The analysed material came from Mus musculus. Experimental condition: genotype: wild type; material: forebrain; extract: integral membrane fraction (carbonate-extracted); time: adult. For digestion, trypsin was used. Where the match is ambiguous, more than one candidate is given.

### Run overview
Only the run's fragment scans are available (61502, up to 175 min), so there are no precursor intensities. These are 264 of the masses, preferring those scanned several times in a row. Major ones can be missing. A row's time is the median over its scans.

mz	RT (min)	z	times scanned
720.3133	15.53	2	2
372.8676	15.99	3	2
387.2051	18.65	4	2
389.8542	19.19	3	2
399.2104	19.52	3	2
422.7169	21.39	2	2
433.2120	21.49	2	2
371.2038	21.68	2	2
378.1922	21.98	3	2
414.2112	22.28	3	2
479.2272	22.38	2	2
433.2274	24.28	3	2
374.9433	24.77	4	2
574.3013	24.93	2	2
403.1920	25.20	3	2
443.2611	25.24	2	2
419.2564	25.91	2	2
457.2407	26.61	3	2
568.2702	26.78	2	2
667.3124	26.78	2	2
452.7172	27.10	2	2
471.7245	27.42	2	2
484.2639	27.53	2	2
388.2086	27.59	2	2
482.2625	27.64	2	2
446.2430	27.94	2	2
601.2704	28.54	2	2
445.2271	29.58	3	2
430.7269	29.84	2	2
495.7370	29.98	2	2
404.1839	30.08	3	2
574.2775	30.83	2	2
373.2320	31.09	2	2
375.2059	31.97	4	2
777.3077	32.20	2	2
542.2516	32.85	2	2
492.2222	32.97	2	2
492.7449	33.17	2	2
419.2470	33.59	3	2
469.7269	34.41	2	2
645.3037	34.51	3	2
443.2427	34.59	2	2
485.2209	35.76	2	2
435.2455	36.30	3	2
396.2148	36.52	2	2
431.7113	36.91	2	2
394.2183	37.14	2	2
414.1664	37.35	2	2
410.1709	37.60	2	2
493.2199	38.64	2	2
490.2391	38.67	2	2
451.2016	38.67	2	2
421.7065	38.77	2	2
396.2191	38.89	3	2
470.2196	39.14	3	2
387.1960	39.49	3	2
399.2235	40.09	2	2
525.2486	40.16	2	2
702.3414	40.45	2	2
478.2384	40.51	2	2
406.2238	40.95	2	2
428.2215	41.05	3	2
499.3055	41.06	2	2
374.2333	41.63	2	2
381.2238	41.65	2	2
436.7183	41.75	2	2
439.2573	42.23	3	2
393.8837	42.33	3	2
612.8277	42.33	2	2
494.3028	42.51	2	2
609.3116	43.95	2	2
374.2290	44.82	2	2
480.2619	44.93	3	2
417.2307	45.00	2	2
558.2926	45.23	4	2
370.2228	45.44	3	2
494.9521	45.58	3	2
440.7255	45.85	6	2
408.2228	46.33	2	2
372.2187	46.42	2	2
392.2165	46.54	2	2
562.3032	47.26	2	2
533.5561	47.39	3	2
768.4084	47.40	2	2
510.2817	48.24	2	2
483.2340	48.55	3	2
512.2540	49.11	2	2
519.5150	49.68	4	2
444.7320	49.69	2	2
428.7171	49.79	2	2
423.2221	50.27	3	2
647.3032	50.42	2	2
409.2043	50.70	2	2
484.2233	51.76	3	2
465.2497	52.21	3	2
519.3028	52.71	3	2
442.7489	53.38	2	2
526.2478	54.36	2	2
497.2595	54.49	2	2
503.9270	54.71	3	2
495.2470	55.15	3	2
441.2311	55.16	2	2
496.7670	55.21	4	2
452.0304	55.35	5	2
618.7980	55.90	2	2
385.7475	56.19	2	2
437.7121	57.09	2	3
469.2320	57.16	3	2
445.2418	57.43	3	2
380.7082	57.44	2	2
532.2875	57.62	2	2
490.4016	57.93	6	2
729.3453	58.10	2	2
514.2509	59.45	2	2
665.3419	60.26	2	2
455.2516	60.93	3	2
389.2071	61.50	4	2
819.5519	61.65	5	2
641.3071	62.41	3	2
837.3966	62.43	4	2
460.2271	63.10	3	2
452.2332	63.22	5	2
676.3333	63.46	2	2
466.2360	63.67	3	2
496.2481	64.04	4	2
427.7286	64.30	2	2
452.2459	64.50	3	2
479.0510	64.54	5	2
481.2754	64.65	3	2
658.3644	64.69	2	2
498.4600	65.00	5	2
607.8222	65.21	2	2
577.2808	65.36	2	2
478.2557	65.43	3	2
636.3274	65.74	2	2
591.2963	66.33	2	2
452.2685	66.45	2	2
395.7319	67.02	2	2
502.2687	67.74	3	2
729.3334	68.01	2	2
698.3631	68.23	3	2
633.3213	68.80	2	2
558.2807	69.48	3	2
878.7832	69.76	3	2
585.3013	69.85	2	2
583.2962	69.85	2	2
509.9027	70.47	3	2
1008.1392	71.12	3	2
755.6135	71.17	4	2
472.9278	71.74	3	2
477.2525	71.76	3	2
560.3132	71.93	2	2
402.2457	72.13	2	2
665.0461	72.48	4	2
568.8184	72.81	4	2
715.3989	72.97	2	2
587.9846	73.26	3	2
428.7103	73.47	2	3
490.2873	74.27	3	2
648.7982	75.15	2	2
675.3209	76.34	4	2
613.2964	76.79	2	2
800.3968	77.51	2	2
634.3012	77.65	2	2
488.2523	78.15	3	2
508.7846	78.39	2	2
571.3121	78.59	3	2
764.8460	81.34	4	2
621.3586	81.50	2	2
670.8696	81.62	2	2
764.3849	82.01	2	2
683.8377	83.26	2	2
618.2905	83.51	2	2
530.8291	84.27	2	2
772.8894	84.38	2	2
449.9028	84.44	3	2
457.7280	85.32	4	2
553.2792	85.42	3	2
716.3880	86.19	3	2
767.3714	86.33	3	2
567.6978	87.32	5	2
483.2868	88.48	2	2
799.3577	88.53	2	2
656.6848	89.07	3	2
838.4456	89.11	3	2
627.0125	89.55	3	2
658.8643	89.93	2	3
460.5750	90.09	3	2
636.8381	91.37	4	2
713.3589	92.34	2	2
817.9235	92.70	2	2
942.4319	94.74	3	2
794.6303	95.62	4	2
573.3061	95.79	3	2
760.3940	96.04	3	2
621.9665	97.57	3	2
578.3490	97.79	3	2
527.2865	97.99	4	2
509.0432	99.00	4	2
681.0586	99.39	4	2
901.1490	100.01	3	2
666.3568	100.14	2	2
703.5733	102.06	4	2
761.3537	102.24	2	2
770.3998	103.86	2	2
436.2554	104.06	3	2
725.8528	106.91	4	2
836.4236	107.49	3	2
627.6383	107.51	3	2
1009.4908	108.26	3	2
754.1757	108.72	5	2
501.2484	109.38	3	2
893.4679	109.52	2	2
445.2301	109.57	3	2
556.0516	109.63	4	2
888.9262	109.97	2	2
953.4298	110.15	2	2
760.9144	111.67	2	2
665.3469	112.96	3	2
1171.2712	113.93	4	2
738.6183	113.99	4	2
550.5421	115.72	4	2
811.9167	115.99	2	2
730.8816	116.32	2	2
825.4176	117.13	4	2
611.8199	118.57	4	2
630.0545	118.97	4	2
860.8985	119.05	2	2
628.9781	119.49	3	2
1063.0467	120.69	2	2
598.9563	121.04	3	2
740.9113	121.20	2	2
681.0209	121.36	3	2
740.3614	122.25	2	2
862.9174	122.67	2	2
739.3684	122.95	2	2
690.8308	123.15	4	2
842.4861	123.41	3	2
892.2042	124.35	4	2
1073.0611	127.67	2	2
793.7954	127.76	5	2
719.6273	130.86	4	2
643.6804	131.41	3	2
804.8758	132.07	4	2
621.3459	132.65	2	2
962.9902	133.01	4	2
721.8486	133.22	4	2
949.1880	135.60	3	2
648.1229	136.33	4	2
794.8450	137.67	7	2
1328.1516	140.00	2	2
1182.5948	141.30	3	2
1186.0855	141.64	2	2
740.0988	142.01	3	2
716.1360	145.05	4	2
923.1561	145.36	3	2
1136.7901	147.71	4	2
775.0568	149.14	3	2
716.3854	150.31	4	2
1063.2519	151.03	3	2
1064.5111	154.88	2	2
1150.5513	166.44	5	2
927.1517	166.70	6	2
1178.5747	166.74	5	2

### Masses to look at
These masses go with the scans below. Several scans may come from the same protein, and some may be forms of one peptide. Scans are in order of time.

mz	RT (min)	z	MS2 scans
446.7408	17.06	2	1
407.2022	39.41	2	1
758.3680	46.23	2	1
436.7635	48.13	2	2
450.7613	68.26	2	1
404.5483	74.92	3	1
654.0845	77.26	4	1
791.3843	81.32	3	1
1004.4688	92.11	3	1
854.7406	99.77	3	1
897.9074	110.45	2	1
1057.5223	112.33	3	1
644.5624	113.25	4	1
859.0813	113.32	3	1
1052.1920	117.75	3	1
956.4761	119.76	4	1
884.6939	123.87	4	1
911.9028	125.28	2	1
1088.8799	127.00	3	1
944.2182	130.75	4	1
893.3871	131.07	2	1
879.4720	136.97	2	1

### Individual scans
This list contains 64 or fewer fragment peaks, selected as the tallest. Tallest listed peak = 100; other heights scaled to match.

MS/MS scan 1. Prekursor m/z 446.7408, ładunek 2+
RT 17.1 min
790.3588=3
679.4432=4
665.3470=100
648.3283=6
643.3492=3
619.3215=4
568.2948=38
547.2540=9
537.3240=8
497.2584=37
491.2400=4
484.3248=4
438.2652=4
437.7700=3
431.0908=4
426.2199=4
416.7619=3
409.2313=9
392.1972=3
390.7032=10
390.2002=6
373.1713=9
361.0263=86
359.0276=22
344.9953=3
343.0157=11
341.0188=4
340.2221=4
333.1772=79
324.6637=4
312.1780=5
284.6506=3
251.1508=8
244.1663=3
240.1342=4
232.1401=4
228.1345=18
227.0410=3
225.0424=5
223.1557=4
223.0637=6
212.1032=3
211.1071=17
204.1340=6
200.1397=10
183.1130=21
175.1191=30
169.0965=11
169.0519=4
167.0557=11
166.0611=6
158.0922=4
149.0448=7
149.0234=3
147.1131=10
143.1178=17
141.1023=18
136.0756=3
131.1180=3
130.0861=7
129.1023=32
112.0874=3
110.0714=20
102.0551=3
Labelled peaks: 175.1191 [y1+], 312.1780 [y2+], 426.2199 [y3+], 497.2584 [y4+], 568.2948 [y5+], 284.6506 [y5++], 665.3470 [y6+], 333.1772 [y6++], 390.2002 [y7++], 228.1345 [b2+], 158.0922 [y1-NH3+], 324.6637 [y6-NH3++], 211.1071 [b2-NH3+], 200.1397 [a2+], 141.1023 [internal-PA-CO], 169.0965 [internal-PA], 212.1032 [internal-NP], 240.1342 [internal-PAA], 491.2400 [internal-PAANH], 110.0714 [Imm-H], 112.0874 [Imm-R-NH3]
Interpretation: LNPAANHR 0.99

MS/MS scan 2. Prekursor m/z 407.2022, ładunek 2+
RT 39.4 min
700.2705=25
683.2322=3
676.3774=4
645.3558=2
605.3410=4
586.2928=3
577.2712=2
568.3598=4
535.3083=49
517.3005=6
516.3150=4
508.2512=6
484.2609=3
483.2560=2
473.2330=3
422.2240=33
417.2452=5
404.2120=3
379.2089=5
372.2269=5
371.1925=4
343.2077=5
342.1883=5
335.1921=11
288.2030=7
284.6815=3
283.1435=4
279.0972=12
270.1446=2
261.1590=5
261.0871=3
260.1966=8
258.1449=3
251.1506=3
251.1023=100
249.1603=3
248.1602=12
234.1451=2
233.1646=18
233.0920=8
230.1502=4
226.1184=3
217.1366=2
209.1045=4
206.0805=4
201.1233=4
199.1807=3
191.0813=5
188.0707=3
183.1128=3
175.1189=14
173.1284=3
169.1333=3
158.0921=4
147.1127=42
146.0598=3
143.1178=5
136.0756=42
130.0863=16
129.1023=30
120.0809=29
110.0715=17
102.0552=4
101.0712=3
Labelled peaks: 147.1127 [y1+], 248.1602 [y2+], 335.1921 [y3+], 422.2240 [y4+], 535.3083 [y5+], 279.0972 [b2+], 129.1023 [y1-H2O+], 130.0863 [y1-NH3+], 230.1502 [y2-H2O+], 404.2120 [y4-H2O+], 517.3005 [y5-H2O+], 261.0871 [b2-H2O+], 251.1023 [a2+], 173.1284 [internal-LS-CO], 183.1128 [internal-LS-H2O], 201.1233 [internal-LS], 136.0756 [Imm-Y]
Interpretation: DYLSSTK 0.99

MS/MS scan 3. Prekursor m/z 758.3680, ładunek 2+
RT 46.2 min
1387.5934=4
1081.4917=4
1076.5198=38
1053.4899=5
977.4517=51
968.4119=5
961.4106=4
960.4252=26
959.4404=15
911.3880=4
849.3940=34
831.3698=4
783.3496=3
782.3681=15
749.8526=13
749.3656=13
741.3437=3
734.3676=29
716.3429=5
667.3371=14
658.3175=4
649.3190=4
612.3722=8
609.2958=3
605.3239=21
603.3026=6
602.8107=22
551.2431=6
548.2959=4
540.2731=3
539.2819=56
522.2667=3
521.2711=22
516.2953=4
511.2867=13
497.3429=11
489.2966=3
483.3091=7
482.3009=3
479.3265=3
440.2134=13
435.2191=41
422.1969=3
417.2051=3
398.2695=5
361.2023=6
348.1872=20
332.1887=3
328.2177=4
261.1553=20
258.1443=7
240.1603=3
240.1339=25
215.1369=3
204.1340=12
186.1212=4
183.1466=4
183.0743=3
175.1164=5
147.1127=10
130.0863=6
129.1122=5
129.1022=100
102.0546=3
Labelled peaks: 147.1127 [y1+], 204.1340 [y2+], 261.1553 [y3+], 348.1872 [y4+], 435.2191 [y5+], 605.3239 [y7+], 734.3676 [y8+], 849.3940 [y9+], 977.4517 [y10+], 1076.5198 [y11+], 602.8107 [y12++], 183.0743 [b2+], 440.2134 [b4+], 539.2819 [b5+], 667.3371 [b6+], 782.3681 [b7+], 129.1022 [y1-H2O+], 130.0863 [y1-NH3+], 417.2051 [y5-H2O+], 959.4404 [y10-H2O+], 960.4252 [y10-NH3+], 521.2711 [b5-H2O+], 511.2867 [a5+], 749.3656 [p-H2O++], 749.8526 [p-NH3++], 240.1339 [internal-EK-H2O], 258.1443 [internal-EK], 102.0546 [Imm-E]
Interpretation: (-17.03)-QAEKVQDEGISSGGK 0.99

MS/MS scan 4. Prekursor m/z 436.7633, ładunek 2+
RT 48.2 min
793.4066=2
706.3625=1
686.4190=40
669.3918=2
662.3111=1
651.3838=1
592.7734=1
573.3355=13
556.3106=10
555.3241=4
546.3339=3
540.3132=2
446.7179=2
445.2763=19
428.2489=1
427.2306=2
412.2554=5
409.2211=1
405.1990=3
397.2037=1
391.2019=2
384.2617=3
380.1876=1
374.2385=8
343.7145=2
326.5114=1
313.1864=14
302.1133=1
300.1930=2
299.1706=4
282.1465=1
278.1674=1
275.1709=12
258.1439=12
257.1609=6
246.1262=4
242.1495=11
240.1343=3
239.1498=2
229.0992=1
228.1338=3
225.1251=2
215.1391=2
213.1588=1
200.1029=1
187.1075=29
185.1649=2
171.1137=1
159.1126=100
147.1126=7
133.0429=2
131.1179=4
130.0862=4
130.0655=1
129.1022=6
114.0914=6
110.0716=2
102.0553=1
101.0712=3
Labelled peaks: 147.1126 [y1+], 275.1709 [y2+], 374.2385 [y3+], 445.2763 [y4+], 573.3355 [y5+], 686.4190 [y6+], 343.7145 [y6++], 187.1075 [b2+], 300.1930 [b3+], 428.2489 [b4+], 129.1022 [y1-H2O+], 130.0862 [y1-NH3+], 257.1609 [y2-H2O+], 258.1439 [y2-NH3+], 556.3106 [y5-NH3+], 669.3918 [y6-NH3+], 159.1126 [a2+], 171.1137 [internal-AV], 185.1649 [internal-VL-CO], 200.1029 [internal-QA], 213.1588 [internal-VL], 228.1338 [internal-VQ], 242.1495 [internal-LQ], 299.1706 [internal-QAV], 313.1864 [internal-LQA], 412.2554 [internal-VLQA], 427.2306 [internal-QAVQ], 101.0712 [Imm-Q]
Interpretation: SVLQAVQK 0.50; alternatively SVIQAVQK 0.50
The sequence fits with Ile and with Leu.

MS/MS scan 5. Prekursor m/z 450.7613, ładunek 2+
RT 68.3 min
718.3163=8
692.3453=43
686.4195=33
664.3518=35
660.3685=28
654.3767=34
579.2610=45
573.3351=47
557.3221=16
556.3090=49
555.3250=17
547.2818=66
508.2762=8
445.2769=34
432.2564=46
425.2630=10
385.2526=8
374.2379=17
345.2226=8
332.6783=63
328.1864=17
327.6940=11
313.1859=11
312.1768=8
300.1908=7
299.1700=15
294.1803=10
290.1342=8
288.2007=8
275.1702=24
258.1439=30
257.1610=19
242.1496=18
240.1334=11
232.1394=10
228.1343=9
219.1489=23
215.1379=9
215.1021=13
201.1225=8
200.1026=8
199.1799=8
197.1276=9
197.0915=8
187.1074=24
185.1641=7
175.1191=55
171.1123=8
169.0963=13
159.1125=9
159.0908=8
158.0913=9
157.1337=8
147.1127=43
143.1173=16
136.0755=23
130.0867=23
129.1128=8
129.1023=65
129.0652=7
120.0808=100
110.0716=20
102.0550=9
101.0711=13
Labelled peaks: 147.1127 [y1+], 275.1702 [y2+], 374.2379 [y3+], 445.2769 [y4+], 573.3351 [y5+], 686.4195 [y6+], 215.1021 [b2+], 328.1864 [b3+], 129.1023 [y1-H2O+], 130.0867 [y1-NH3+], 257.1610 [y2-H2O+], 258.1439 [y2-NH3+], 556.3090 [y5-NH3+], 197.0915 [b2-H2O+], 187.1074 [a2+], 300.1908 [a3+], 299.1700 [internal-QAV], 313.1859 [internal-LQA], 101.0711 [Imm-Q]
Interpretation: (+27.99)-SVLQAVQK 0.60; alternatively (+27.99)-SVIQAVQK 0.25; alternatively S(+27.99)VLQAVQK 0.05

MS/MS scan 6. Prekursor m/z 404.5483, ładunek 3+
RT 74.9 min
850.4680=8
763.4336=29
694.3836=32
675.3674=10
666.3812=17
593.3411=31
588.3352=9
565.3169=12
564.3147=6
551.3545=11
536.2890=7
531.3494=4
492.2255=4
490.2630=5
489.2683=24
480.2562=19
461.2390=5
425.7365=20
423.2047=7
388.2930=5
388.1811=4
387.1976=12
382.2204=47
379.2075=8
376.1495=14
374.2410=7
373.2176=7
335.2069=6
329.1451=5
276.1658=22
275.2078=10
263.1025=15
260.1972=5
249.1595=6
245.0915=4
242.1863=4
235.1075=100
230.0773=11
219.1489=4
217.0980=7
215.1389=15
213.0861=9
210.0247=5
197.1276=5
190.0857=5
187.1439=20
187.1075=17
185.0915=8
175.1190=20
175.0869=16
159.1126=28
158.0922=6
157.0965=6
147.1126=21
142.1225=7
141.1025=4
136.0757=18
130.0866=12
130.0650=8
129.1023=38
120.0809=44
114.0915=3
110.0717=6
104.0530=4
Labelled peaks: 147.1126 [y1+], 275.2078 [y2+], 388.2930 [y3+], 551.3545 [y4+], 666.3812 [y5+], 763.4336 [y6+], 382.2204 [y6++], 850.4680 [y7+], 425.7365 [y7++], 263.1025 [b2+], 129.1023 [y1-H2O+], 130.0866 [y1-NH3+], 373.2176 [y6-H2O++], 245.0915 [b2-H2O+], 235.1075 [a2+], 157.0965 [internal-SP-CO], 159.1126 [internal-VS-CO], 185.0915 [internal-SP], 187.1075 [internal-VS], 213.0861 [internal-PD], 242.1863 [internal-LK], 376.1495 [internal-PDY], 120.0809 [Imm-F], 136.0757 [Imm-Y]
Interpretation: DFVSPDYLKK 0.99

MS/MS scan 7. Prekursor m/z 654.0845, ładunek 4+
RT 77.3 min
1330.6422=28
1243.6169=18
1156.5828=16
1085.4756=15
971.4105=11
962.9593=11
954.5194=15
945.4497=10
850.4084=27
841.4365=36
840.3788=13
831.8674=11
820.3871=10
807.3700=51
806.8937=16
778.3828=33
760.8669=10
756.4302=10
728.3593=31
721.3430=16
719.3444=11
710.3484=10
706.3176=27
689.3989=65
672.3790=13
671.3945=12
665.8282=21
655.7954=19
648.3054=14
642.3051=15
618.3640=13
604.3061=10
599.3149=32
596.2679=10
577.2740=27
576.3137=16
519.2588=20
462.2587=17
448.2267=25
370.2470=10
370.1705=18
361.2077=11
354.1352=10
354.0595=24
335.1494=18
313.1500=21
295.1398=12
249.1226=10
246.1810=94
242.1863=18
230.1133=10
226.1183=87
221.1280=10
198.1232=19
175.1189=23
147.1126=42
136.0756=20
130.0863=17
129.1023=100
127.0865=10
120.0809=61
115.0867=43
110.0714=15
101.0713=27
Labelled peaks: 147.1126 [y1+], 246.1810 [y2+], 361.2077 [y3+], 462.2587 [y4+], 599.3149 [y5+], 728.3593 [y6+], 841.4365 [y7+], 954.5194 [y8+], 1156.5828 [y10+], 1243.6169 [y11+], 1330.6422 [y12+], 665.8282 [y12++], 778.3828 [y14++], 519.2588 [y14+++], 806.8937 [y15++], 850.4084 [y16++], 962.9593 [y18++], 642.3051 [y18+++], 242.1863 [b2+], 370.2470 [b3+], 618.3640 [b5+], 689.3989 [b6+], 129.1023 [y1-H2O+], 130.0863 [y1-NH3+], 710.3484 [y6-H2O+], 721.3430 [y13-NH3++], 671.3945 [b6-H2O+], 672.3790 [b6-NH3+], 198.1232 [internal-PQ-CO], 221.1280 [internal-TF-CO], 226.1183 [internal-PQ], 230.1133 [internal-QT], 249.1226 [internal-TF], 295.1398 [internal-PQS-H2O], 313.1500 [internal-PQS], 370.1705 [internal-PQSG], 101.0713 [Imm-Q], 110.0714 [Imm-H], 120.0809 [Imm-F]
Interpretation: LKQTFAPQSGPQSSSDILEHTDVK 0.99

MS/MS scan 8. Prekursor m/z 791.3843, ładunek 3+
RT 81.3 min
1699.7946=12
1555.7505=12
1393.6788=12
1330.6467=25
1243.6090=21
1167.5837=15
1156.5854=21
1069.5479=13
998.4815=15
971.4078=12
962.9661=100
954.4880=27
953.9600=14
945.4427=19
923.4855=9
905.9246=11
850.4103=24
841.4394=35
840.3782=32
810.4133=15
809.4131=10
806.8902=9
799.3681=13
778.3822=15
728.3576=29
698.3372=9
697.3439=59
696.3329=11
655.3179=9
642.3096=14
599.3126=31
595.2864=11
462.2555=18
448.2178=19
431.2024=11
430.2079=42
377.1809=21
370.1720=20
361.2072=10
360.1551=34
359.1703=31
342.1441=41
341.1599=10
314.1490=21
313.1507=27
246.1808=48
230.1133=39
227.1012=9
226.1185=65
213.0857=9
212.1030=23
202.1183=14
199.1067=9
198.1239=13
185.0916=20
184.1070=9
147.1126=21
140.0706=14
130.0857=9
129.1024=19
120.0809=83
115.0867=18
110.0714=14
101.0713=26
Against scan 7, the neutral mass is about 241.18 Da lighter. The peaks in common include that scan's y7+, y10+, y11+, y12+, y14++, y15++, y16++ and y18++. Moved by the same mass: that scan's b5+ to 377.1809 (b3+ here), b6+ to 448.2178 (b4+ here).
Labelled peaks: 147.1126 [y1+], 246.1808 [y2+], 361.2072 [y3+], 462.2555 [y4+], 599.3126 [y5+], 728.3576 [y6+], 841.4394 [y7+], 1069.5479 [y9+], 1156.5854 [y10+], 1243.6090 [y11+], 1330.6467 [y12+], 1555.7505 [y14+], 778.3822 [y14++], 806.8902 [y15++], 1699.7946 [y16+], 850.4103 [y16++], 962.9661 [y18++], 998.4815 [y19++], 230.1133 [b2+], 377.1809 [b3+], 448.2178 [b4+], 129.1024 [y1-H2O+], 130.0857 [y1-NH3+], 905.9246 [y17-NH3++], 953.9600 [y18-H2O++], 212.1030 [b2-H2O+], 213.0857 [b2-NH3+], 359.1703 [b3-H2O+], 360.1551 [b3-NH3+], 430.2079 [b4-H2O+], 655.3179 [b6-H2O+], 799.3681 [b8-H2O+], 101.0713 [a1+], 202.1183 [a2+], 198.1239 [internal-PQ-CO], 226.1185 [internal-PQ], 313.1507 [internal-PQS], 370.1720 [internal-PQSG], 595.2864 [internal-PQSGPQ], 110.0714 [Imm-H], 120.0809 [Imm-F]
Interpretation: QTFAPQSGPQSSSDILEHTDVK 0.99

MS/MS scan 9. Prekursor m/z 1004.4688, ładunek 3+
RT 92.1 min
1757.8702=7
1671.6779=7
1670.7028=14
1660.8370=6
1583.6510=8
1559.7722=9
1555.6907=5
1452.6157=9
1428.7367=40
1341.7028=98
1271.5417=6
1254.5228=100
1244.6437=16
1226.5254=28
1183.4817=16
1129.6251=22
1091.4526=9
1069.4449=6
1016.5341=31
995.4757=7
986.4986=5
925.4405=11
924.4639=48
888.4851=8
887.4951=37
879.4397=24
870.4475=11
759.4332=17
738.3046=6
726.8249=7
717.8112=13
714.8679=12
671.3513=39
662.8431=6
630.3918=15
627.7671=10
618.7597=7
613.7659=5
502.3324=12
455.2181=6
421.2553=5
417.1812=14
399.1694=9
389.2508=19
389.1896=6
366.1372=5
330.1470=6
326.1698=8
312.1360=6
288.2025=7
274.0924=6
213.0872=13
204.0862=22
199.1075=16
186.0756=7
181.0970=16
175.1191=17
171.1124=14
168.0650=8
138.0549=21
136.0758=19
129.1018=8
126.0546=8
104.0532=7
Labelled peaks: 175.1191 [y1+], 288.2025 [y2+], 389.2508 [y3+], 502.3324 [y4+], 630.3918 [y5+], 759.4332 [y6+], 887.4951 [y7+], 1016.5341 [y8+], 1129.6251 [y9+], 1244.6437 [y10+], 1341.7028 [y11+], 671.3513 [y11++], 1428.7367 [y12+], 714.8679 [y12++], 1559.7722 [y13+], 1660.8370 [y14+], 1757.8702 [y15+], 879.4397 [y15++], 738.3046 [b6+], 1069.4449 [b9+], 1183.4817 [b11+], 1254.5228 [b12+], 627.7671 [b12++], 1452.6157 [b14+], 726.8249 [b14++], 1583.6510 [b15+], 1670.7028 [b16+], 662.8431 [y11-NH3++], 870.4475 [y15-H2O++], 618.7597 [b12-H2O++], 717.8112 [b14-H2O++], 1226.5254 [a12+], 171.1124 [internal-PT-CO], 181.0970 [internal-PT-H2O], 199.1075 [internal-PT], 213.0872 [internal-PD], 312.1360 [internal-PTM-H2O], 326.1698 [internal-PDL], 330.1470 [internal-PTM], 417.1812 [internal-PTMS], 104.0532 [Imm-M], 136.0758 [Imm-Y]
Interpretation: YSEDSRETTGGAPTMSPDLEQEQLTIR 0.99

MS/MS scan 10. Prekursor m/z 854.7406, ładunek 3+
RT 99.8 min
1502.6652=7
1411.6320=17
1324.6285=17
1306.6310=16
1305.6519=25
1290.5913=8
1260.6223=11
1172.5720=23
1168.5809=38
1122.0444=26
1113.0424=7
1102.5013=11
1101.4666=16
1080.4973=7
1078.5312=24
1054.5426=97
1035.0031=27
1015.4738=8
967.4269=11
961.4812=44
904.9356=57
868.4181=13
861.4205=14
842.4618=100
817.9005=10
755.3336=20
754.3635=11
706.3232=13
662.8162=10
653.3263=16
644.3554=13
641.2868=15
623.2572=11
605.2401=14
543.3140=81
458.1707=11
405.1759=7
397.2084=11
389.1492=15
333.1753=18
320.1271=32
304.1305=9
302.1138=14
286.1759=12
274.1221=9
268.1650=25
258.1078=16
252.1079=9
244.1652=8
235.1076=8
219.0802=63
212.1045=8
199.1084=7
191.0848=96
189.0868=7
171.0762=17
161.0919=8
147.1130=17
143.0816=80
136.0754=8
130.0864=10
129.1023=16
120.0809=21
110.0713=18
Labelled peaks: 147.1130 [y1+], 333.1753 [y3+], 543.3140 [y5+], 644.3554 [y6+], 842.4618 [y8+], 1054.5426 [y10+], 1168.5809 [y11+], 1305.6519 [y12+], 653.3263 [y12++], 817.9005 [y15++], 861.4205 [y16++], 904.9356 [y17++], 961.4812 [y18++], 1035.0031 [y19++], 1078.5312 [y20++], 1122.0444 [y21++], 1172.5720 [y22++], 219.0802 [b2+], 320.1271 [b3+], 129.1023 [y1-H2O+], 130.0864 [y1-NH3+], 1113.0424 [y21-H2O++], 302.1138 [b3-H2O+], 389.1492 [b4-H2O+], 623.2572 [b6-H2O+], 191.0848 [a2+], 161.0919 [internal-TS-CO], 171.0762 [internal-TS-H2O], 189.0868 [internal-TS], 199.1084 [internal-PT], 212.1045 [internal-NP], 235.1076 [internal-SF], 252.1079 [internal-HN], 268.1650 [internal-PLG], 397.2084 [internal-PTTP], 110.0713 [Imm-H], 120.0809 [Imm-F]
Interpretation: SMTSSFLSSSEIHNPDPTTPLGEK 0.99

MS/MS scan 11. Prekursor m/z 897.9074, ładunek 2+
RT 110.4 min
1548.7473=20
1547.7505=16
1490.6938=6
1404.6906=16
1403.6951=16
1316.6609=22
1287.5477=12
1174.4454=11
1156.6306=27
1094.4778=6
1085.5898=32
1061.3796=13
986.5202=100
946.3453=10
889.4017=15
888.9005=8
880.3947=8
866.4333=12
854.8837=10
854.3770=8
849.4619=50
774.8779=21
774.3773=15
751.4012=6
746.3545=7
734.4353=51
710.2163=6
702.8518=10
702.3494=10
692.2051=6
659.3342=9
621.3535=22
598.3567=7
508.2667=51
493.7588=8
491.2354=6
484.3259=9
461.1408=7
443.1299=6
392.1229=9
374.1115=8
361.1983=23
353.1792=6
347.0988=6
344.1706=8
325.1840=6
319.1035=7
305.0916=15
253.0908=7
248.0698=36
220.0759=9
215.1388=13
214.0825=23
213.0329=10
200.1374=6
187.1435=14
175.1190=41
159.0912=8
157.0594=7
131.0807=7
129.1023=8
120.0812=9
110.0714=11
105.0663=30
Labelled peaks: 175.1190 [y1+], 361.1983 [y2+], 508.2667 [y3+], 621.3535 [y4+], 734.4353 [y5+], 849.4619 [y6+], 986.5202 [y7+], 493.7588 [y7++], 1085.5898 [y8+], 1156.6306 [y9+], 1316.6609 [y10+], 1403.6951 [y11+], 702.3494 [y11++], 1547.7505 [y13+], 774.3773 [y13++], 248.0698 [b2+], 305.0916 [b3+], 392.1229 [b4+], 710.2163 [b7+], 946.3453 [b9+], 1061.3796 [b10+], 1287.5477 [b12+], 344.1706 [y2-NH3+], 491.2354 [y3-NH3+], 374.1115 [b4-H2O+], 461.1408 [b5-H2O+], 692.2051 [b7-H2O+], 220.0759 [a2+], 888.9005 [p-H2O++], 889.4017 [p-NH3++], 253.0908 [internal-HD], 110.0714 [Imm-H], 120.0812 [Imm-F], 159.0912 [Imm-W], 702.8518 [y11++ M+1], 774.8779 [y13++ M+1], 1404.6906 [y11+ M+1], 1548.7473 [y13+ M+1]
Interpretation: SC(+57.02)GSSC(+57.02)AVHDLIFWR 0.99

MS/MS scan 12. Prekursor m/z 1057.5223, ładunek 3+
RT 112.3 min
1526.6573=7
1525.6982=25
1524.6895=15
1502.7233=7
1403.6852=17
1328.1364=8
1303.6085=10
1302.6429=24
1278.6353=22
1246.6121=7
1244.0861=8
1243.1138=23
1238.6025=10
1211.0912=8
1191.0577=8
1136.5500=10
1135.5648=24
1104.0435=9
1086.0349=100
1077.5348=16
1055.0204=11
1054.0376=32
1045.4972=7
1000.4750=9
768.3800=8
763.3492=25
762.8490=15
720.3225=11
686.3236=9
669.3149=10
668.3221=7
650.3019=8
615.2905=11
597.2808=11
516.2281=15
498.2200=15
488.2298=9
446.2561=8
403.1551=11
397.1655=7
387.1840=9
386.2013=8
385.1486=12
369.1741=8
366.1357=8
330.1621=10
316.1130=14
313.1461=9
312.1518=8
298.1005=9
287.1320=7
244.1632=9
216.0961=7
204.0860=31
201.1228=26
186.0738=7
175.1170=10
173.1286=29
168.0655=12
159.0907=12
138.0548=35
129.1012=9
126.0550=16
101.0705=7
Labelled peaks: 244.1632 [y2+], 720.3225 [y6+], 1302.6429 [y11+], 1403.6852 [y12+], 1502.7233 [y13+], 1086.0349 [y19++], 1135.5648 [y20++], 1243.1138 [y22++], 1278.6353 [y23++], 1328.1364 [y24++], 201.1228 [b2+], 330.1621 [b3+], 387.1840 [b4+], 516.2281 [b5+], 615.2905 [b6+], 686.3236 [b7+], 1000.4750 [b10+], 129.1012 [y1-H2O+], 1077.5348 [y19-NH3++], 1191.0577 [y21-NH3++], 312.1518 [b3-H2O+], 369.1741 [b4-H2O+], 498.2200 [b5-H2O+], 597.2808 [b6-H2O+], 668.3221 [b7-H2O+], 173.1286 [a2+], 488.2298 [a5+], 216.0961 [internal-SQ], 287.1320 [internal-ASQ], 298.1005 [internal-EGE-H2O], 313.1461 [internal-PNT], 316.1130 [internal-EGE], 386.2013 [internal-VASQ], 669.3149 [internal-PNTLNE], 101.0705 [Imm-Q]
Interpretation: SLEGEVASQVPNTLNEVTPEKLDM(+15.99)TNNPK 0.90

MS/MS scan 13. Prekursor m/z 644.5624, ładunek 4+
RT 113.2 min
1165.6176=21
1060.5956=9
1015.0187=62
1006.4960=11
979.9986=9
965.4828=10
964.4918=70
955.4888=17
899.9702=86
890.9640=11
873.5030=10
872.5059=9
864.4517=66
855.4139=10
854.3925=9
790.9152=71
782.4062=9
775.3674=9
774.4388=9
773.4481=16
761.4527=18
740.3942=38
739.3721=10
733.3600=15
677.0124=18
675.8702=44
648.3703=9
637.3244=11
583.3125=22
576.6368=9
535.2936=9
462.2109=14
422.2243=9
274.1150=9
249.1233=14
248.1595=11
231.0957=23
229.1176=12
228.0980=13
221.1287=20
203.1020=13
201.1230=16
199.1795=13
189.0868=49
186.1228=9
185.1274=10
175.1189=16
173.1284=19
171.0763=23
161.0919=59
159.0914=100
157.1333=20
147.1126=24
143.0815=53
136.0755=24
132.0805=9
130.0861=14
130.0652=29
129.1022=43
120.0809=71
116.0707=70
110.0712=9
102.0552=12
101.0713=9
Compared with scan 2, this peptide measures about 1761.83 Da heavier. Shared peaks include that scan's y1+, y2+ and y4+.
Labelled peaks: 147.1126 [y1+], 248.1595 [y2+], 422.2243 [y4+], 1165.6176 [y10+], 583.3125 [y10++], 675.8702 [y12++], 740.3942 [y13++], 790.9152 [y14++], 864.4517 [y15++], 576.6368 [y15+++], 899.9702 [y16++], 964.4918 [y17++], 1015.0187 [y18++], 677.0124 [y18+++], 189.0868 [b2+], 129.1022 [y1-H2O+], 130.0861 [y1-NH3+], 116.0707 [y2-NH3++], 203.1020 [y4-NH3++], 782.4062 [y14-NH3++], 890.9640 [y16-H2O++], 955.4888 [y17-H2O++], 1006.4960 [y18-NH3++], 171.0763 [b2-H2O+], 228.0980 [b3-H2O+], 161.0919 [a2+], 173.1284 [internal-LS-CO], 186.1228 [internal-GK], 201.1230 [internal-LS], 221.1287 [internal-FT-CO], 231.0957 [internal-TE], 249.1233 [internal-FT], 102.0552 [Imm-E], 120.0809 [Imm-F], 136.0755 [Imm-Y], 159.0914 [Imm-W]
Interpretation: STGDWTEAFTEGKPVRDYLSSTK 0.99

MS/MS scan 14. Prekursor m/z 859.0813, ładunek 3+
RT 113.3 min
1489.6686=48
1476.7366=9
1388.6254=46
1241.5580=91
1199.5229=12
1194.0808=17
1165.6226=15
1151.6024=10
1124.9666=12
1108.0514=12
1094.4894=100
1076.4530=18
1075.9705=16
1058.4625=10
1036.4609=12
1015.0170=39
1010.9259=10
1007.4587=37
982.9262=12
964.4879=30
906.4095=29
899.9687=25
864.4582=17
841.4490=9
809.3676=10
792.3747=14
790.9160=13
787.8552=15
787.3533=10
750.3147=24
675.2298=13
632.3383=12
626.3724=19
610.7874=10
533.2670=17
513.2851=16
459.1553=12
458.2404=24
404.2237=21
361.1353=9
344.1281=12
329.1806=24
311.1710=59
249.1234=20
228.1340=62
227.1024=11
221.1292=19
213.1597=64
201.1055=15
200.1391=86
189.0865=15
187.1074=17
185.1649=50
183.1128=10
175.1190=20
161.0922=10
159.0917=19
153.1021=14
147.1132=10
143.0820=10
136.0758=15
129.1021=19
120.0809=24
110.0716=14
Same neutral mass as scan 13, at another charge and at about the same time. The peaks in common include that scan's b2+, y1+, y10+, y14++, y15++, y16++, y17++ and y18++.
Labelled peaks: 147.1132 [y1+], 1165.6226 [y10+], 790.9160 [y14++], 864.4582 [y15++], 899.9687 [y16++], 964.4879 [y17++], 1015.0170 [y18++], 1108.0514 [y19++], 1194.0808 [y21++], 189.0865 [b2+], 361.1353 [b4+], 129.1021 [y1-H2O+], 159.0917 [y3-H2O++], 1489.6686 [b14-H2O+], 161.0922 [a2+], 120.0809 [Imm-F], 136.0758 [Imm-Y]
Interpretation: STGDWTEAFTEGKPVRDYLSSTK 0.90

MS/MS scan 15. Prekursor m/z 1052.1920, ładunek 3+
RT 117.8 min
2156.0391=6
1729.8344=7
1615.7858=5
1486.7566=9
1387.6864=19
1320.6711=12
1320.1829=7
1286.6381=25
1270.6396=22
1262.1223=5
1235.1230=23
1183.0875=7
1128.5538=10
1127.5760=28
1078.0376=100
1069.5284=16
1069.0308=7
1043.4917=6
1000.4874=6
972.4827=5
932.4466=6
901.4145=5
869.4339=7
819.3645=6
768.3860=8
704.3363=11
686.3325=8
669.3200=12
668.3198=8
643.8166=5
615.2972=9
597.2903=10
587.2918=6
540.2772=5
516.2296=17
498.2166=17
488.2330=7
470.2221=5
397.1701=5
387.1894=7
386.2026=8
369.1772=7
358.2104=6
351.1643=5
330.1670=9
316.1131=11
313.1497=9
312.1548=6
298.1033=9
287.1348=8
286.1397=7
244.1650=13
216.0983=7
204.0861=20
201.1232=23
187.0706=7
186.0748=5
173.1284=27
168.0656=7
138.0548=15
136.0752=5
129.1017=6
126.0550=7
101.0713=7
Relative to scan 12, this peptide measures about 15.99 Da lighter. Shared peaks include that scan's b2+, b3+, b4+, b5+, b6+, b7+, b10+ and y2+. Shifted by that mass, divided by the ion's charge: that scan's y6+ to 704.3363, y11+ to 1286.6381, y12+ to 1387.6864, y13+ to 1486.7566, y19++ to 1078.0376.
Labelled peaks: 244.1650 [y2+], 358.2104 [y3+], 704.3363 [y6+], 819.3645 [y7+], 932.4466 [y8+], 1286.6381 [y11+], 643.8166 [y11++], 1387.6864 [y12+], 1486.7566 [y13+], 1615.7858 [y14+], 1729.8344 [y15+], 972.4827 [y17++], 1078.0376 [y19++], 1127.5760 [y20++], 1235.1230 [y22++], 1270.6396 [y23++], 1320.1829 [y24++], 201.1232 [b2+], 330.1670 [b3+], 387.1894 [b4+], 516.2296 [b5+], 615.2972 [b6+], 686.3325 [b7+], 901.4145 [b9+], 1000.4874 [b10+], 129.1017 [y1-H2O+], 1069.0308 [y19-H2O++], 1069.5284 [y19-NH3++], 1183.0875 [y21-NH3++], 1262.1223 [y23-NH3++], 312.1548 [b3-H2O+], 369.1772 [b4-H2O+], 498.2166 [b5-H2O+], 597.2903 [b6-H2O+], 668.3198 [b7-H2O+], 173.1284 [a2+], 488.2330 [a5+], 187.0706 [internal-EG], 216.0983 [internal-SQ], 286.1397 [internal-GEV], 287.1348 [internal-ASQ], 298.1033 [internal-EGE-H2O], 313.1497 [internal-PNT], 316.1131 [internal-EGE], 386.2026 [internal-VASQ], 540.2772 [internal-PNTLN], 669.3200 [internal-PNTLNE], 101.0713 [Imm-Q]
Interpretation: SLEGEVASQVPNTLNEVTPEKLDMTNNPK 0.99

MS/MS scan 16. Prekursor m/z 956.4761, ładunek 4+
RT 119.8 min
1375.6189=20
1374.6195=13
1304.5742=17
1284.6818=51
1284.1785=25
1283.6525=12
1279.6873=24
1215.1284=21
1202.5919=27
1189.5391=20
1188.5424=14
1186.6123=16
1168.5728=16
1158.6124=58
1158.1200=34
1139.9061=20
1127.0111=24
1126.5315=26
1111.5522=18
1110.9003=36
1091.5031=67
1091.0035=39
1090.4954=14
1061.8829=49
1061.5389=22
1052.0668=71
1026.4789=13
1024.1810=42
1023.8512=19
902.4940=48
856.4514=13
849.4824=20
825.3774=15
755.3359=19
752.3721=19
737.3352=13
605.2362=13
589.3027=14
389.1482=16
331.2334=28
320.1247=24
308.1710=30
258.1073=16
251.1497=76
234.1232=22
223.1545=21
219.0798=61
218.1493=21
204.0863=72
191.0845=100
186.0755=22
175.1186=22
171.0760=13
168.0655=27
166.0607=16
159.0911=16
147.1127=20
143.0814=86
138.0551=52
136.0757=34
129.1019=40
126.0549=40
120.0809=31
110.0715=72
Against scan 10, this peptide measures about 1260.68 Da heavier. Shared peaks include scan 10's b2+, b3+ and y1+. Moved by the same mass, divided by the ion's charge: scan 10's y12++ to 1283.6525 (y24++ here).
Labelled peaks: 147.1127 [y1+], 218.1493 [y2+], 331.2334 [y3+], 849.4824 [y8+], 1279.6873 [y12+], 902.4940 [y17++], 1052.0668 [y20++], 1158.1200 [y22++], 1215.1284 [y23++], 1283.6525 [y24++], 1023.8512 [y29+++], 1061.5389 [y30+++], 1168.5728 [y33+++], 219.0798 [b2+], 320.1247 [b3+], 1202.5919 [b34+++], 129.1019 [y1-H2O+], 389.1482 [b4-H2O+], 191.0845 [a2+], 110.0715 [Imm-H], 120.0809 [Imm-F], 1024.1810 [y29+++ M+1], 1158.6124 [y22++ M+1]
Interpretation: SMTSSFLSSSEIHNPDPTTPLGEKSETLGSQFVLAK 0.90

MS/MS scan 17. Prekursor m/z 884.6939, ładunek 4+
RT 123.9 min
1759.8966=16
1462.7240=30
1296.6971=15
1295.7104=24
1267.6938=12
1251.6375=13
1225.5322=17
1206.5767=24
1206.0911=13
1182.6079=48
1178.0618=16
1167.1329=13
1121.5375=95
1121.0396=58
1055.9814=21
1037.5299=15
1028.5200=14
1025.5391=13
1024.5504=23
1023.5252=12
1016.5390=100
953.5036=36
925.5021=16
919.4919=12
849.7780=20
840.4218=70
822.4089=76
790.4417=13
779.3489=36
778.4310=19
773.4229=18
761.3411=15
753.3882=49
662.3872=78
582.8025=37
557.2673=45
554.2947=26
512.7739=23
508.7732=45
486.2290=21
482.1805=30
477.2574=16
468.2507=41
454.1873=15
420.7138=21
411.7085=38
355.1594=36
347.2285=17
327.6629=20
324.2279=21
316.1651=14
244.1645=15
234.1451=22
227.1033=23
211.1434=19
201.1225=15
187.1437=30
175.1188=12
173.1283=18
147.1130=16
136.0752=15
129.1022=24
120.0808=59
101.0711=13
Labelled peaks: 147.1130 [y1+], 234.1451 [y2+], 347.2285 [y3+], 662.3872 [y6+], 790.4417 [y7+], 919.4919 [y8+], 1016.5390 [y9+], 508.7732 [y9++], 1462.7240 [y13+], 1759.8966 [y16+], 1121.0396 [y20++], 1206.0911 [y22++], 486.2290 [b4+], 557.2673 [b5+], 327.6629 [b6++], 753.3882 [b7+], 840.4218 [b8+], 420.7138 [b8++], 953.5036 [b9+], 477.2574 [b9++], 1024.5504 [b10+], 512.7739 [b10++], 1182.6079 [b12+], 1295.7104 [b13+], 1037.5299 [b20++], 129.1022 [y1-H2O+], 773.4229 [y7-NH3+], 822.4089 [b8-H2O+], 411.7085 [b8-H2O++], 468.2507 [b9-H2O++], 554.2947 [b11-H2O++], 582.8025 [b12-H2O++], 1028.5200 [b20-H2O++], 1178.0618 [b23-H2O++], 1267.6938 [a13+], 173.1283 [internal-SL-CO], 201.1225 [internal-SL], 211.1434 [internal-IP], 227.1033 [internal-PE], 316.1651 [internal-PAF], 355.1594 [internal-PEQ], 482.1805 [internal-PC(+57.02)SH], 101.0711 [Imm-Q], 120.0808 [Imm-F], 1121.5375 [y20++ M+1]
Interpretation: DRVDAPVSLATGIPC(+57.02)SHPSIPDSFPEQPAFLSK 0.99

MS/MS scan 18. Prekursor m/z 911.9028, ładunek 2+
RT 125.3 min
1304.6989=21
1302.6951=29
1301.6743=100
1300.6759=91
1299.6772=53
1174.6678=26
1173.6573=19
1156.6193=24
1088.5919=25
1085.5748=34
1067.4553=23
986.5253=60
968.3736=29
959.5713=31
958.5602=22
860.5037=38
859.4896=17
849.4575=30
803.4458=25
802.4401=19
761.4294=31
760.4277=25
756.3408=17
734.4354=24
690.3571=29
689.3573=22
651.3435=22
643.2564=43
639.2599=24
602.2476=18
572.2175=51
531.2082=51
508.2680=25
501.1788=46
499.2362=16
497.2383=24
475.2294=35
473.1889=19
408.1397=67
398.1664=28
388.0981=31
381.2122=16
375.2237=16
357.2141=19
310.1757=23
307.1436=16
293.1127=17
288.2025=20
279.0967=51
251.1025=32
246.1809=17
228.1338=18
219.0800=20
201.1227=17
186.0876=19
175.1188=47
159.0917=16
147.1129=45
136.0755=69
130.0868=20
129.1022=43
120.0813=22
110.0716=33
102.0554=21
Compared with scan 11, the neutral mass is about 27.99 Da heavier. Recurring here: that scan's y1+, y3+, y5+, y6+, y7+, y8+ and y9+.
Labelled peaks: 175.1188 [y1+], 508.2680 [y3+], 734.4354 [y5+], 849.4575 [y6+], 986.5253 [y7+], 1085.5748 [y8+], 1156.6193 [y9+], 110.0716 [Imm-H], 120.0813 [Imm-F], 159.0917 [Imm-W]
Interpretation: (+27.99)-SC(+57.02)GSSC(+57.02)AVHDLIFWR 0.55; alternatively SC(+57.02)GS(+27.99)SC(+57.02)AVHDLIFWR 0.10; alternatively SC(+57.02)GSS(+27.99)C(+57.02)AVHDLIFWR 0.10; alternatively S(+27.99)C(+57.02)GSSC(+57.02)AVHDLIFWR 0.10
Too few site-determining ions to place the modification firmly.

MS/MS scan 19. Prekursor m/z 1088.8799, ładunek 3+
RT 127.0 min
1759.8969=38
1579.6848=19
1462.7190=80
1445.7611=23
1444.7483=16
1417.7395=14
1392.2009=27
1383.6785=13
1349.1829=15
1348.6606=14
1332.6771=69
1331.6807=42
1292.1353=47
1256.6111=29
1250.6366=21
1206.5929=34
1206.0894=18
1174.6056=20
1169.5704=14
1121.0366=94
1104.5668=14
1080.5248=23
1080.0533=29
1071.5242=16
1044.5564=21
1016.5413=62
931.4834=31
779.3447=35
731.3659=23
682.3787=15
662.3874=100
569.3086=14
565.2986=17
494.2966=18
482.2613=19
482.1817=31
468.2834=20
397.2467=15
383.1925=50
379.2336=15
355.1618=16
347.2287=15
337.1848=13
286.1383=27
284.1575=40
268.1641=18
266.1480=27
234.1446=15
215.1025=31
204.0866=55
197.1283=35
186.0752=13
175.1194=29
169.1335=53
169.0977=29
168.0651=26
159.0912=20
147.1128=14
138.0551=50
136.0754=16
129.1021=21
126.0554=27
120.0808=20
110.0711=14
Relative to scan 17, the neutral mass is about 271.13 Da lighter. Shared peaks include scan 17's y2+, y3+, y6+, y9+, y13+, y16+, y20++ and y22++. Moved by the same mass: scan 17's b4+ to 215.1025 (b2+ here), b5+ to 286.1383 (b3+ here), b7+ to 482.2613 (b5+ here), b9+ to 682.3787 (b7+ here).
Labelled peaks: 147.1128 [y1+], 234.1446 [y2+], 347.2287 [y3+], 494.2966 [y4+], 662.3874 [y6+], 1016.5413 [y9+], 1250.6366 [y11+], 1462.7190 [y13+], 1759.8969 [y16+], 1121.0366 [y20++], 1206.0894 [y22++], 1256.6111 [y23++], 1292.1353 [y24++], 1392.2009 [y26++], 215.1025 [b2+], 286.1383 [b3+], 383.1925 [b4+], 482.2613 [b5+], 682.3787 [b7+], 129.1021 [y1-H2O+], 1383.6785 [y26-NH3++], 169.0977 [internal-AP], 169.1335 [internal-PV-CO], 197.1283 [internal-PV], 268.1641 [internal-APV], 355.1618 [internal-PEQ], 397.2467 [internal-PVSL], 468.2834 [internal-PVSLA], 482.1817 [internal-PC(+57.02)SH], 110.0711 [Imm-H], 120.0808 [Imm-F], 1206.5929 [y22++ M+1]
Interpretation: VDAPVSLATGIPC(+57.02)SHPSIPDSFPEQPAFLSK 0.99

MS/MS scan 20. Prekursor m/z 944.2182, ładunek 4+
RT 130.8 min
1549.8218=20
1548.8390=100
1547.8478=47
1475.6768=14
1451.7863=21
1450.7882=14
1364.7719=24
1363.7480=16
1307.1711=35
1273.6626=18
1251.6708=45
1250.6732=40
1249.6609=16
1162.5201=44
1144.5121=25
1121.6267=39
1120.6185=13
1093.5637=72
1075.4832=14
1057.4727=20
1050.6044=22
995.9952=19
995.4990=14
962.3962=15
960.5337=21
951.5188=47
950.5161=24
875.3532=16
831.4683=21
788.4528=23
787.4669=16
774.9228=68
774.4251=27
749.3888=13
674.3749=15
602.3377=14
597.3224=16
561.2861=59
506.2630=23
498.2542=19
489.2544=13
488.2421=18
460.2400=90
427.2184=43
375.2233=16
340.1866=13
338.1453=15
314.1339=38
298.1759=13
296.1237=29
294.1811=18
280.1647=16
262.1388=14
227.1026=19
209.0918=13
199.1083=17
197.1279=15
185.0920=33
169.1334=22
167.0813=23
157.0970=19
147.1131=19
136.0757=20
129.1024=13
Labelled peaks: 147.1131 [y1+], 262.1388 [y2+], 375.2233 [y3+], 960.5337 [y8+], 1273.6626 [y11+], 995.4990 [y18++], 1093.5637 [y20++], 338.1453 [b3+], 962.3962 [b8+], 1075.4832 [b9+], 1162.5201 [b10+], 129.1024 [y1-H2O+], 1057.4727 [b9-H2O+], 1144.5121 [b10-H2O+], 136.0757 [Imm-Y], 995.9952 [y18++ M+1]
Interpretation: AEHIC(+57.02)TYSLSPSELPVASVEKDSPESPFEVIIDK 0.90
Probably mixed in: EPLPSLEAVYLITPSEK (2+, m/z 943.51): 227.1026 [b2+], 340.1866 [b3+], 460.2400 [y4+], 561.2861 [y5+], 950.5161 [y8+], 1120.6185 [y10+], 1249.6609 [y11+]

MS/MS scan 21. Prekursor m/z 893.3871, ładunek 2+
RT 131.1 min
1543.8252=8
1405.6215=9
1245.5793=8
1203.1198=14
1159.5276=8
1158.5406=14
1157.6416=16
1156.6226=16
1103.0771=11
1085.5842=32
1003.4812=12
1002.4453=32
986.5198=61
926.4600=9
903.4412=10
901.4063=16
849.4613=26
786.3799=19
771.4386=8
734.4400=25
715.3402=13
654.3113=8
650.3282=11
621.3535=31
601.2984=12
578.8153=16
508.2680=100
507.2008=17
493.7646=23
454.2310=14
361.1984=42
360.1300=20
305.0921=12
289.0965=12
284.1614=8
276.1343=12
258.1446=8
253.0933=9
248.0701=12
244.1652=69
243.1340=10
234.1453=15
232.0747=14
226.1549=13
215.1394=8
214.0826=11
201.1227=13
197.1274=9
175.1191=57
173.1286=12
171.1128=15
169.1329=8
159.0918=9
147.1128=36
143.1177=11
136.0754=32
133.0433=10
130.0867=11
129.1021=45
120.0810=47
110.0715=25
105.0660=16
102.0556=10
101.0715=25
Against scan 11, the neutral mass is about 9.04 Da lighter. The peaks in common include that scan's y3+, y4+, y5+, y6+, y7+, y7++, y8+ and y9+.
Labelled peaks: 175.1191 [y1+], 361.1984 [y2+], 508.2680 [y3+], 621.3535 [y4+], 734.4400 [y5+], 849.4613 [y6+], 986.5198 [y7+], 493.7646 [y7++], 1085.5842 [y8+], 1156.6226 [y9+], 578.8153 [y9++], 654.3113 [y10++], 248.0701 [b2+], 305.0921 [b3+], 143.1177 [internal-AV-CO], 171.1128 [internal-AV], 253.0933 [internal-HD], 110.0715 [Imm-H], 120.0810 [Imm-F], 133.0433 [Imm-C(cam)], 159.0918 [Imm-W]
Interpretation: SC(+57.02)GSSC(+47.98)AVHDLIFWR 0.90

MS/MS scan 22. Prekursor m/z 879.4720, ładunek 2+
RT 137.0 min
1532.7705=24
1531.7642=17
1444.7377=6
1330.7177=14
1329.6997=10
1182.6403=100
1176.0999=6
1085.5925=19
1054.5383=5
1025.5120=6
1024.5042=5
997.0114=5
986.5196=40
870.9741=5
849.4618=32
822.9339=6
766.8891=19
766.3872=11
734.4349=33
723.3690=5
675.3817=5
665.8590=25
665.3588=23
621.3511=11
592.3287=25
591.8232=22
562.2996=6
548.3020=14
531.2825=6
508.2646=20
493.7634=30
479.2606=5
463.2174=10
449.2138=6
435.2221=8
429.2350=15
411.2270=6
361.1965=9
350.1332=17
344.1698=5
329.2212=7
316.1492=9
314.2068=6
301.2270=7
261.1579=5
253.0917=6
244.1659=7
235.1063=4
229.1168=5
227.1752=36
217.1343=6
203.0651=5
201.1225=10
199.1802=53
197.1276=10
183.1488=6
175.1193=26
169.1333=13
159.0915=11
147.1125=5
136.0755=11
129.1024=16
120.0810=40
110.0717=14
Labelled peaks: 175.1193 [y1+], 361.1965 [y2+], 508.2646 [y3+], 621.3511 [y4+], 734.4349 [y5+], 849.4618 [y6+], 986.5196 [y7+], 493.7634 [y7++], 1085.5925 [y8+], 1182.6403 [y9+], 591.8232 [y9++], 1329.6997 [y10+], 665.3588 [y10++], 1444.7377 [y11+], 1531.7642 [y12+], 766.3872 [y12++], 822.9339 [y13++], 227.1752 [b2+], 314.2068 [b3+], 429.2350 [b4+], 1024.5042 [b9+], 344.1698 [y2-NH3+], 411.2270 [b4-H2O+], 199.1802 [a2+], 169.1333 [internal-PV-CO], 197.1276 [internal-PV], 201.1225 [internal-LS], 203.0651 [internal-SD], 229.1168 [internal-DL], 253.0917 [internal-HD], 261.1579 [internal-IF], 316.1492 [internal-LSD], 350.1332 [internal-SDF], 449.2138 [internal-PVHD], 463.2174 [internal-LSDF], 479.2606 [internal-HDLI], 562.2996 [internal-PVHDL], 675.3817 [internal-PVHDLI], 110.0717 [Imm-H], 120.0810 [Imm-F], 159.0915 [Imm-W], 592.3287 [y9++ M+1], 665.8590 [y10++ M+1], 766.8891 [y12++ M+1], 1025.5120 [b9+ M+1], 1532.7705 [y12+ M+1]
Interpretation: LLSDFPVHDLIFWR 0.99

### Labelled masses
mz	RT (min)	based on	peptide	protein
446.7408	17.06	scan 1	LNPAANHR	Gde1
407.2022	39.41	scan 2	DYLSSTK	Rtn3
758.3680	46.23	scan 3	(-17.03)-QAEKVQDEGISSGGK	Rtn3
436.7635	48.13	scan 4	SVLQAVQK (I or L uncertain)	Rtn3 (or a close relative)
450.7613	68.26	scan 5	(+27.99)-SVLQAVQK (site uncertain)	Rtn3 (or a close relative)
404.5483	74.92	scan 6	DFVSPDYLKK	Gde1
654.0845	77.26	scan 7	LKQTFAPQSGPQSSSDILEHTDVK	Rtn3
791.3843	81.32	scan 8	QTFAPQSGPQSSSDILEHTDVK	Rtn3
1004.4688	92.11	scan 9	YSEDSRETTGGAPTMSPDLEQEQLTIR	Rtn3
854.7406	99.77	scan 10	SMTSSFLSSSEIHNPDPTTPLGEK	Rtn3
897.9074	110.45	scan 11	SC(+57.02)GSSC(+57.02)AVHDLIFWR	a variant or close relative of Rtn3
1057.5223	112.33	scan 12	SLEGEVASQVPNTLNEVTPEKLDM(+15.99)TNNPK	Rtn3
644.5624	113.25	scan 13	STGDWTEAFTEGKPVRDYLSSTK	Rtn3
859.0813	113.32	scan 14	STGDWTEAFTEGKPVRDYLSSTK	Rtn3
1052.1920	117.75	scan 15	SLEGEVASQVPNTLNEVTPEKLDMTNNPK	Rtn3
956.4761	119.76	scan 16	SMTSSFLSSSEIHNPDPTTPLGEKSETLGSQFVLAK	Rtn3
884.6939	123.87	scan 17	DRVDAPVSLATGIPC(+57.02)SHPSIPDSFPEQPAFLSK	Rtn3
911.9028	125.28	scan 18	(+27.99)-SC(+57.02)GSSC(+57.02)AVHDLIFWR (site uncertain)	a variant or close relative of Rtn3
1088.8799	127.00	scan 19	VDAPVSLATGIPC(+57.02)SHPSIPDSFPEQPAFLSK	Rtn3
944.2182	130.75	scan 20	AEHIC(+57.02)TYSLSPSELPVASVEKDSPESPFEVIIDK	Rtn3
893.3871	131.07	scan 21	SC(+57.02)GSSC(+47.98)AVHDLIFWR	a variant or close relative of Rtn3
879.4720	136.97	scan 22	LLSDFPVHDLIFWR	Rtn3

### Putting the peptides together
- Scans 1 and 6: 2 peptides of Glycerophosphodiester phosphodiesterase 1 (Gde1, Q9JL56). These scans cover residues 137-144 and 279-288 of its 331 residues.
- Scans 2, 3, 4, 5, 7, 8, 9, 10, 11, 12, 13, 14, 15, 16, 17, 18, 19, 20, 21 and 22: 15 peptides of Reticulon-3 (Rtn3, Q9ES97) or of its close relatives.